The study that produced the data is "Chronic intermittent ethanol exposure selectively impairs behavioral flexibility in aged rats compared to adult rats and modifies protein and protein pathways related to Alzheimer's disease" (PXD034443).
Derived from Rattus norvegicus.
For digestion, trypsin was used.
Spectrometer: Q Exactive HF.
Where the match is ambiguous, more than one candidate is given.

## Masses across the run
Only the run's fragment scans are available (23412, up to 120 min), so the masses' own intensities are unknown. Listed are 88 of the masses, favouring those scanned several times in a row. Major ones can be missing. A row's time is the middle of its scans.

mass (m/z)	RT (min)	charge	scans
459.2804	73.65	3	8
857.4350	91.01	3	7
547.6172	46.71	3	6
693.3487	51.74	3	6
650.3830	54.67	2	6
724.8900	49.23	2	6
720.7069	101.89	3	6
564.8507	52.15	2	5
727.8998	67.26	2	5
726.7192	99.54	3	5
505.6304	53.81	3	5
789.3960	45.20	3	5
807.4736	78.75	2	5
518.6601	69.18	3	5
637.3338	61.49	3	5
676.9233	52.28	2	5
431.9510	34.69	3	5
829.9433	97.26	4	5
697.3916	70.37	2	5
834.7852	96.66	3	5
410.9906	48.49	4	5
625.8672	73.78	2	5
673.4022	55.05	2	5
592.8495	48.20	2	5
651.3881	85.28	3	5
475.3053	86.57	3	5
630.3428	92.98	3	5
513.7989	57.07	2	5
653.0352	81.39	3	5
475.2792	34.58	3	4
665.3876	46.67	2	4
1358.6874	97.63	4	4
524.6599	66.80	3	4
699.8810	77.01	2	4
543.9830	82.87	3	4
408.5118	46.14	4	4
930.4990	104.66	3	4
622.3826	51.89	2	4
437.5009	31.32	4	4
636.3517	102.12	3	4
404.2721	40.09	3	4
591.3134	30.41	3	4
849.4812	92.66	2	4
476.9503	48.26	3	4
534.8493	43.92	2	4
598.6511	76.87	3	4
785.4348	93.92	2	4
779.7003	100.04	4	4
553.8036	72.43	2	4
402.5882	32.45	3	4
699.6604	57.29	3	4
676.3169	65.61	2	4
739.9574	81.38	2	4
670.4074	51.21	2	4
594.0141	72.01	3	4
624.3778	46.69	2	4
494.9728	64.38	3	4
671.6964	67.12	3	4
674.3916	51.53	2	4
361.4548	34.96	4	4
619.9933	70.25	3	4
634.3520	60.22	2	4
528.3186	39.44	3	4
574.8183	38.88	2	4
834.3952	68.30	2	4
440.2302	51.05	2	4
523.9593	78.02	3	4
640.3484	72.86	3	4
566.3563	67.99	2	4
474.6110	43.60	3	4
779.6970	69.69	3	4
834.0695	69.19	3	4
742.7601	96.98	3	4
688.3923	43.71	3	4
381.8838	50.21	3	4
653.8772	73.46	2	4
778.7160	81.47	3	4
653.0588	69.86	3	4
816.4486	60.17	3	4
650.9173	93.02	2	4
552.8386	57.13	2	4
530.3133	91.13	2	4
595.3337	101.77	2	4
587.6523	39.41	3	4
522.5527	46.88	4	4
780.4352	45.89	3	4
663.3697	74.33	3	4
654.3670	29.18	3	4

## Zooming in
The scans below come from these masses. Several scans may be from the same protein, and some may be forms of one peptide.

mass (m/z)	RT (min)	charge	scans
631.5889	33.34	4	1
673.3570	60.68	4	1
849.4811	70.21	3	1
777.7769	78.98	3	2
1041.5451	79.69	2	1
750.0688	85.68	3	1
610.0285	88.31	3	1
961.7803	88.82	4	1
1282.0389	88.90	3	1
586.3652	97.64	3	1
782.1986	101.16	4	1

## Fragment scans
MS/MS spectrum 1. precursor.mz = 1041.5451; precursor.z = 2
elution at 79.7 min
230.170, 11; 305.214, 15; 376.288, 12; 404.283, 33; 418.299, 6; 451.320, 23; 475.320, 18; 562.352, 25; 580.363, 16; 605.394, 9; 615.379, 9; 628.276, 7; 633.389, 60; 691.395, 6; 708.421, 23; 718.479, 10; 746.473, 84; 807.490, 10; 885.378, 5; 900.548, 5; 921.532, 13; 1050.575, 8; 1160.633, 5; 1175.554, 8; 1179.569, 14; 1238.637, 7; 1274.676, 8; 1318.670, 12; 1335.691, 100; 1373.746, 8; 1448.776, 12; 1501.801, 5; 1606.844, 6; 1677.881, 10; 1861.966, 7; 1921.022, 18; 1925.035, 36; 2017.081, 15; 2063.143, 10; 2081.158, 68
Assigned peaks:
- 451.320: y1
- 418.299: b1
- 305.214: intact tag
Sequences that fit: {"[TMTpro]-IQFNESFAEM[Oxidation]NK[TMTpro]": "60%"}
Protein: Cytochrome c oxidase subunit 4 isoform 1, mitochondrial (Cox4i1, P10888), if the peptide is right
Another precursor seems to contribute: [TMTpro]-VASALPGMENVQEK[TMTpro] (2+), giving b2 475.320, b3 562.352, y2 580.363, b4 633.389, y3 708.421, b5 746.473, y4 807.490, b7 900.548, y5 921.532, y6 1050.575, b9 1160.633, y8 1238.637, b10 1274.676, y9 1335.691, b11 1373.746, y10 1448.776, b12 1501.801, y12 1606.844, y13 1677.881

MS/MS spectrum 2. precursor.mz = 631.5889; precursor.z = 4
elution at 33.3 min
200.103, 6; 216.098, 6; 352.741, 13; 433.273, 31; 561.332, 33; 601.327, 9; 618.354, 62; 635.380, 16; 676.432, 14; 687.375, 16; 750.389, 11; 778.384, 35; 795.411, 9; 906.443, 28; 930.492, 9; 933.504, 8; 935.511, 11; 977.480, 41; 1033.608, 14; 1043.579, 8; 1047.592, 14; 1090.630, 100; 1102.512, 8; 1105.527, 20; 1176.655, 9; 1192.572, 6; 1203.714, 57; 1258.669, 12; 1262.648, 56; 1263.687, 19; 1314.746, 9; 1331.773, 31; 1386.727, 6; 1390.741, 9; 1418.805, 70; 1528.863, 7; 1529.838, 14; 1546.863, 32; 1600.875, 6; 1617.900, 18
Assigned peaks:
- 676.432: y3
- 1033.608: y7
- 1090.630: y8
- 1203.714: y9
- 1331.773: y10
- 1418.805: y11
- 1546.863: y12
- 1617.900: y13
- 433.273: b1
- 561.332: b2
- 618.354: b3
- 778.384: b4
- 906.443: b5
- 977.480: b6
- 1192.572: b8
- 1314.746: y10-NH3
- 1528.863: y12-H2O
- 1529.838: y12-NH3
- 1600.875: y13-NH3
- 601.327: b3-NH3
- 750.389: a4
- 200.103: int(QA)
- 216.098: int(QS)
Sequences that fit: {"[TMTpro]-QQGC[Carbamidomethyl]QAQSQLGGGSRPQK[TMTpro]": "99%"}
Protein: DNA-binding protein SMUBP-2 (Ighmbp2, Q9EQN5)

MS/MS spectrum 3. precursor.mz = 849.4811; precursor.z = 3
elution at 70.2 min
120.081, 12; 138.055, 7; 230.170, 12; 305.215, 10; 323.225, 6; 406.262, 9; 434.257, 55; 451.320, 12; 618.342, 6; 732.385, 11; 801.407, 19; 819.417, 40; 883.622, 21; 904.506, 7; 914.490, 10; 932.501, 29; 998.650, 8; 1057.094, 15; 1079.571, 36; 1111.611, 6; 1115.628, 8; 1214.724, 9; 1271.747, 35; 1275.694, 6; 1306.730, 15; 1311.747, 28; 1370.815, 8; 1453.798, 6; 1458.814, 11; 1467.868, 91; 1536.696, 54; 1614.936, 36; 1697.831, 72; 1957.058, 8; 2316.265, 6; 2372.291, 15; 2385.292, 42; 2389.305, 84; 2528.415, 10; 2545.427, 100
Assigned peaks:
- 451.320: y1
- 883.622: y2
- 998.650: y3
- 1214.724: y5
- 1271.747: y6
- 1370.815: y7
- 1467.868: y8
- 1614.936: y9
- 1057.094: y14 2+
- 434.257: b1
- 618.342: b3
- 732.385: b4
- 819.417: b5
- 932.501: b6
- 1079.571: b7
- 1275.694: b9
- 801.407: b5-H2O
- 914.490: b6-H2O
- 406.262: a1
- 904.506: a6
- 120.081: F immonium
- 305.215: intact tag
Sequences that fit: {"[TMTpro]-EPSNSIFPVGSEDK[TMTpro]K[TMTpro]": "99%"}
Protein: Contactin-3 (Cntn3, Q62682)

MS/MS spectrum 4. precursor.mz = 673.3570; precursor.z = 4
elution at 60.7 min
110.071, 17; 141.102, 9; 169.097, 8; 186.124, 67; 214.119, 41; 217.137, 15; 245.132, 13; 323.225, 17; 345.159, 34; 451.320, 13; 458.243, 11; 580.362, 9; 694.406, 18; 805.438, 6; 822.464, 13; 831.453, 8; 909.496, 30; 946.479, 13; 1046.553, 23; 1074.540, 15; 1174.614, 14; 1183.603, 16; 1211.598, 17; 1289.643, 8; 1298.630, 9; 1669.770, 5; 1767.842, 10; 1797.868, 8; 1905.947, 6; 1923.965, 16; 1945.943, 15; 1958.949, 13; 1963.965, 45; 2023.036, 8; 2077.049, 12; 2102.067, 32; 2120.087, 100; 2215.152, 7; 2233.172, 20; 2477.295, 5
Assigned peaks:
- 451.320: y1
- 580.362: y2
- 694.406: y3
- 822.464: y4
- 909.496: y5
- 1046.553: y6
- 1174.614: y8
- 1289.643: y9
- 805.438: y4-NH3
- 1797.868: y15-H2O
- 110.071: H immonium
Sequences that fit: {"[TMTpro]-NVMLLPVGSADDGAHSQNEK[TMTpro]": "90%"}
Protein: Cytosolic non-specific dipeptidase (Cndp2, Q6Q0N1)

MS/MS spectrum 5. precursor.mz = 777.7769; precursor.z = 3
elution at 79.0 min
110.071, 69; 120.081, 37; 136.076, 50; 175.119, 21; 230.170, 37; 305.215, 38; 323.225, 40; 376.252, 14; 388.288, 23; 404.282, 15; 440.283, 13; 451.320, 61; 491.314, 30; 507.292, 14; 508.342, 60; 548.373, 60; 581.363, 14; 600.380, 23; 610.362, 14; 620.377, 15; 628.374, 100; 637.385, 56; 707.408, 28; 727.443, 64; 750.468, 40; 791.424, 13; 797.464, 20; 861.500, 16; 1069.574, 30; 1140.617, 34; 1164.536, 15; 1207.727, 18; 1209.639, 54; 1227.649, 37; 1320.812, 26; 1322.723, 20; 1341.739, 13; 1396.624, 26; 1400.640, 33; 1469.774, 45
Assigned peaks:
- 451.320: y1
- 508.342: y2
- 637.385: y3
- 750.468: y4
- 404.282: b1
- 491.314: b2
- 628.374: b3
- 727.443: b4
- 610.362: b3-H2O
- 600.380: a3
- 110.071: H immonium
- 305.215: intact tag
Sequences that fit: {"[TMTpro]-VSHVST[Dehydrated]GGGASLELLEGK[TMTpro]": "10%", "[TMTpro]-VSHVSTGGGAS[Dehydrated]LELLEGK[TMTpro]": "10%", "[TMTpro]-VSHVS[Dehydrated]TGGGASLELLEGK[TMTpro]": "10%", "[TMTpro]-VSHVSTGGGASLE[Dehydrated]LLEGK[TMTpro]": "10%"}
Protein: Phosphoglycerate kinase 1 (Pgk1, P16617), if the peptide is right

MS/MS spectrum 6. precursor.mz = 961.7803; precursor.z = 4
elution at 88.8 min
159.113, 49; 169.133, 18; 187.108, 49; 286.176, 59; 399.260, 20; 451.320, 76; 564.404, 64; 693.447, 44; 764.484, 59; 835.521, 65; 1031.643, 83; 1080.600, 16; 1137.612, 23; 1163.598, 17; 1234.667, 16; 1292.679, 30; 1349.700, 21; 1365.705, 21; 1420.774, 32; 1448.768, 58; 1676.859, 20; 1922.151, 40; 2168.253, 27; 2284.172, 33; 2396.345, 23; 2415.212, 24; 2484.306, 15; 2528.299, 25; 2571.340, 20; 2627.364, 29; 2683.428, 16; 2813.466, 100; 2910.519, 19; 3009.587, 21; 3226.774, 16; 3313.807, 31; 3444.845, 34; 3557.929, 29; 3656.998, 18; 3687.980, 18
Assigned peaks:
- 451.320: y1
- 564.404: y2
- 693.447: y3
- 764.484: y4
- 835.521: y5
- 1031.643: y7
- 2168.253: y14
- 2396.345: y16
- 187.108: b2
- 286.176: b3
- 399.260: b4
- 1080.600: b10
- 1292.679: b12
- 1349.700: b13
- 1448.768: b14
- 1676.859: b16
- 2484.306: b20
- 2571.340: b21
- 2813.466: b23
- 2910.519: b24
- 3009.587: b25
- 159.113: a2
- 1420.774: a14
Sequences that fit: {"SVVLMSHLGRPDGVPMPDK[TMTpro]YSLEPVAAELK[TMTpro]": "99%"}
Protein: Phosphoglycerate kinase 1 (Pgk1, P16617)

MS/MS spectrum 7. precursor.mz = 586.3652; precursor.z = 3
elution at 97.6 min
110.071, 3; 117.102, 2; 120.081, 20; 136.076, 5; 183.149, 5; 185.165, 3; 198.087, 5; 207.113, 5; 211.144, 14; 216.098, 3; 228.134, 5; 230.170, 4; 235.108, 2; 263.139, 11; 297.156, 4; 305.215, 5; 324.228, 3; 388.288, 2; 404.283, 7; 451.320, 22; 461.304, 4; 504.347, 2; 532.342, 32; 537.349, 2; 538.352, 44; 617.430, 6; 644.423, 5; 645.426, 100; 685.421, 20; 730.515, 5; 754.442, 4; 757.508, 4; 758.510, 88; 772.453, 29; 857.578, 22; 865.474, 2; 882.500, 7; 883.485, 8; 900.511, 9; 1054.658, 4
Assigned peaks:
- 451.320: y1
- 538.352: y2
- 685.421: y3
- 772.453: y4
- 900.511: y5
- 404.283: b1
- 461.304: b2
- 532.342: b3
- 645.426: b4
- 758.510: b5
- 857.578: b6
- 754.442: y4-H2O
- 882.500: y5-H2O
- 883.485: y5-NH3
- 1054.658: b8-H2O
- 504.347: a3
- 617.430: a4
- 730.515: a5
- 198.087: int(QS-H2O)
- 207.113: int(SF-CO)
- 216.098: int(QS)
- 228.134: int(VQ)
- 235.108: int(SF)
- 120.081: F immonium
- 305.215: intact tag
Sequences that fit: {"[TMTpro]-VGALLVQSFSK[TMTpro]": "99%"}
Protein: Rho guanine nucleotide exchange factor 17 (Arhgef17, A0A8I5ZRV8)

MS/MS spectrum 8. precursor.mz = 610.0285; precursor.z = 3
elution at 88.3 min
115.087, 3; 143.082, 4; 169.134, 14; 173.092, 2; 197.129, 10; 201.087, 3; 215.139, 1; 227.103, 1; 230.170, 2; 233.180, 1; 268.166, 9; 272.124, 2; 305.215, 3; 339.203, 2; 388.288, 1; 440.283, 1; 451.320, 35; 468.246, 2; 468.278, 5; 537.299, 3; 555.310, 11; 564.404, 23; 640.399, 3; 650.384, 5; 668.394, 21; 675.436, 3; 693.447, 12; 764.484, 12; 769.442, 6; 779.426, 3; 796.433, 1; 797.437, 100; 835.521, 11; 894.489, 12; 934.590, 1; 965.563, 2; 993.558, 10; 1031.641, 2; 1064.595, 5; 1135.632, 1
Compared with scan 6, the neutral mass is about 2016.03 Da lighter. Shared peaks include scan 6's y1, y2, y3, y4, y5 and y7. Shifted by that mass: that scan's b20 to 468.278 (b1 here), b21 to 555.310 (b2 here), b23 to 797.437 (b4 here), b24 to 894.489 (b5 here), b25 to 993.558 (b6 here).
Assigned peaks:
- 451.320: y1
- 564.404: y2
- 693.447: y3
- 764.484: y4
- 835.521: y5
- 934.590: y6
- 1031.641: y7
- 468.278: b1
- 555.310: b2
- 668.394: b3
- 797.437: b4
- 894.489: b5
- 993.558: b6
- 1064.595: b7
- 1135.632: b8
- 675.436: y3-H2O
- 537.299: b2-H2O
- 650.384: b3-H2O
- 779.426: b4-H2O
- 440.283: a1
- 640.399: a3
- 769.442: a4
- 965.563: a6
- 115.087: int(AA-CO)
- 143.082: int(AA)
- 169.134: int(PV-CO)
- 173.092: int(AE-CO)
- 197.129: int(PV)
- 201.087: int(AE)
- 227.103: int(EP)
- 268.166: int(PVA)
- 272.124: int(AAE)
- 339.203: int(PVAA)
- 468.246: int(PVAAE)
- 305.215: intact tag
Sequences that fit: {"[TMTpro]-YSLEPVAAELK[TMTpro]": "99%"}
Protein: Phosphoglycerate kinase 1 (Pgk1, P16617)

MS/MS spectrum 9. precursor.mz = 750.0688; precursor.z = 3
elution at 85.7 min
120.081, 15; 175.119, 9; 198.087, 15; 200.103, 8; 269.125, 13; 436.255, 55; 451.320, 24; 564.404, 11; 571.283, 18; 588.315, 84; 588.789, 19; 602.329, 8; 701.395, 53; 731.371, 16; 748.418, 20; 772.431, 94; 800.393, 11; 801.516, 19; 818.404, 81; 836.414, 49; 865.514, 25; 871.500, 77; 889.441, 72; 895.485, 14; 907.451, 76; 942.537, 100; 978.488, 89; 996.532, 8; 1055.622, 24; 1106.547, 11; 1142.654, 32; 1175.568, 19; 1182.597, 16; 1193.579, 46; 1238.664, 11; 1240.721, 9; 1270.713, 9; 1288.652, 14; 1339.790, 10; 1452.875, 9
Assigned peaks:
- 175.119: y1
- 588.315: y5
- 701.395: y6
- 772.431: y7
- 871.500: y8
- 942.537: y9
- 1055.622: y10
- 1142.654: y11
- 1270.713: y12
- 436.255: b1
- 836.414: b5
- 907.451: b6
- 978.488: b7
- 1106.547: b8
- 1193.579: b9
- 571.283: y5-NH3
- 602.329: b3-H2O
- 731.371: b4-H2O
- 818.404: b5-H2O
- 889.441: b6-H2O
- 1175.568: b9-H2O
- 1288.652: b10-H2O
- 200.103: int(AQ)
Sequences that fit: {"[TMTpro]-MPSESAAQSLAVALPSQTR": "99%"}
Protein: Pleiotropic regulator 1 (Plrg1, Q9WUC8)

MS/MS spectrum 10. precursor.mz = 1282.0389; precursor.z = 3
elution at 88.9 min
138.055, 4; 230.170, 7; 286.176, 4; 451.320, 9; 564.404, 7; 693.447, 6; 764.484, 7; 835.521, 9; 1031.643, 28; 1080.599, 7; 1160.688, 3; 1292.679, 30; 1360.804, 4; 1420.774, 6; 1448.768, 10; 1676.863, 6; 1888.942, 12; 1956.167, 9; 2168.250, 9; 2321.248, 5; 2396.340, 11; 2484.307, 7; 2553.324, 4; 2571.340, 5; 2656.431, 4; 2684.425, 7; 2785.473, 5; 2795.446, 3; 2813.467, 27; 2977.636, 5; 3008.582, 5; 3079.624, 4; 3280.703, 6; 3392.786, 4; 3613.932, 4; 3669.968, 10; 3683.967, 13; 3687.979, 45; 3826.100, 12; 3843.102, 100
The same neutral mass as scan 6, in a different charge state and at about the same time. The peaks in common include that scan's y1, y2, y3, y4, y5, y7, y14 and y16.
Assigned peaks:
- 451.320: y1
- 564.404: y2
- 693.447: y3
- 764.484: y4
- 835.521: y5
- 1031.643: y7
- 1160.688: y8
- 1360.804: y10
- 1956.167: y12
- 2168.250: y14
- 2396.340: y16
- 2977.636: y22
- 286.176: b3
- 1080.599: b10
- 1292.679: b12
- 1448.768: b14
- 1676.863: b16
- 1888.942: b18
- 2321.248: b19
- 2484.307: b20
- 2571.340: b21
- 2684.425: b22
- 2813.467: b23
- 3280.703: b28
- 2553.324: b21-H2O
- 2795.446: b23-H2O
- 1420.774: a14
- 2656.431: a22
- 2785.473: a23
Sequences that fit: {"SVVLMSHLGRPDGVPMPDK[TMTpro]YSLEPVAAELK[TMTpro]": "99%"}
Protein: Phosphoglycerate kinase 1 (Pgk1, P16617)

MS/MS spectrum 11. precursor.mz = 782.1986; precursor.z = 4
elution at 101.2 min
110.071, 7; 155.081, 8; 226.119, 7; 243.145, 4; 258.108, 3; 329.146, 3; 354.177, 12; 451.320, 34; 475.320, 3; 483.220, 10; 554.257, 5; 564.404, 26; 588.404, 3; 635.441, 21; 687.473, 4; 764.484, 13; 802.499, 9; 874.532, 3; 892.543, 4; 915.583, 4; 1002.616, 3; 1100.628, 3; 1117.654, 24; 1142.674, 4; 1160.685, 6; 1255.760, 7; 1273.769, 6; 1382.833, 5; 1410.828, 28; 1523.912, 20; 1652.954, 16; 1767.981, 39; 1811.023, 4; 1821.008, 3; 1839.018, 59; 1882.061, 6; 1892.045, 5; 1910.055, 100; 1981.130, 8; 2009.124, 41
Assigned peaks:
- 451.320: y1
- 564.404: y2
- 635.441: y3
- 764.484: y4
- 892.543: y5
- 1117.654: y8
- 475.320: b2
- 588.404: b3
- 687.473: b4
- 802.499: b5
- 915.583: b6
- 1002.616: b7
- 1160.685: b9
- 1273.769: b10
- 1410.828: b11
- 1523.912: b12
- 1652.954: b13
- 1767.981: b14
- 1839.018: b15
- 1910.055: b16
- 2009.124: b17
- 874.532: y5-H2O
- 1100.628: y8-NH3
- 1142.674: b9-H2O
- 1255.760: b10-H2O
- 1821.008: b15-H2O
- 1892.045: b16-H2O
- 1382.833: a11
- 1811.023: a15
- 1882.061: a16
- 1981.130: a17
- 155.081: int(PG)
- 226.119: int(PGA)
- 258.108: int(QE)
- 329.146: int(AQE)
- 354.177: int(PGAQ)
- 483.220: int(PGAQE)
- 554.257: int(PGAQEA)
- 110.071: H immonium
Sequences that fit: {"[TMTpro]-AVLVDLSGTLHIEDAAVPGAQEALK[TMTpro]": "99%"}
Protein: Haloacid dehalogenase-like hydrolase domain-containing protein 2 (Hdhd2, Q6AYR6)

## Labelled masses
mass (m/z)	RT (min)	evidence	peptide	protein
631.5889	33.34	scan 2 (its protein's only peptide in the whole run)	[TMTpro]-QQGC[Carbamidomethyl]QAQSQLGGGSRPQK[TMTpro]	Ighmbp2 (rests on one peptide)
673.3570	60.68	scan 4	[TMTpro]-NVMLLPVGSADDGAHSQNEK[TMTpro]	Cndp2
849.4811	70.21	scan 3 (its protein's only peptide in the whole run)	[TMTpro]-EPSNSIFPVGSEDK[TMTpro]K[TMTpro]	Cntn3 (rests on one peptide)
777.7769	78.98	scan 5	[TMTpro]-VSHVST[Dehydrated]GGGASLELLEGK[TMTpro] (only a guess)	Pgk1, if the peptide is right
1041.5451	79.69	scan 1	[TMTpro]-IQFNESFAEM[Oxidation]NK[TMTpro] (uncertain)	Cox4i1, if the peptide is right
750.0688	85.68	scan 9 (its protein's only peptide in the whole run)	[TMTpro]-MPSESAAQSLAVALPSQTR	Plrg1 (rests on one peptide)
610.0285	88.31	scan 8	[TMTpro]-YSLEPVAAELK[TMTpro]	Pgk1
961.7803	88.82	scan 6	SVVLMSHLGRPDGVPMPDK[TMTpro]YSLEPVAAELK[TMTpro]	Pgk1
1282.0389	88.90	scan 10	SVVLMSHLGRPDGVPMPDK[TMTpro]YSLEPVAAELK[TMTpro]	Pgk1
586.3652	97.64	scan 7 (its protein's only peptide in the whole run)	[TMTpro]-VGALLVQSFSK[TMTpro]	Arhgef17 (rests on one peptide)
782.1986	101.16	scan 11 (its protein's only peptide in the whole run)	[TMTpro]-AVLVDLSGTLHIEDAAVPGAQEALK[TMTpro]	Hdhd2 (rests on one peptide)

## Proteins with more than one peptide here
- Scans 6, 8 and 10: 2 peptides of Phosphoglycerate kinase 1 (Pgk1, P16617). These scans cover residues 57-86 of its 417 residues. Scan 5 may belong here too.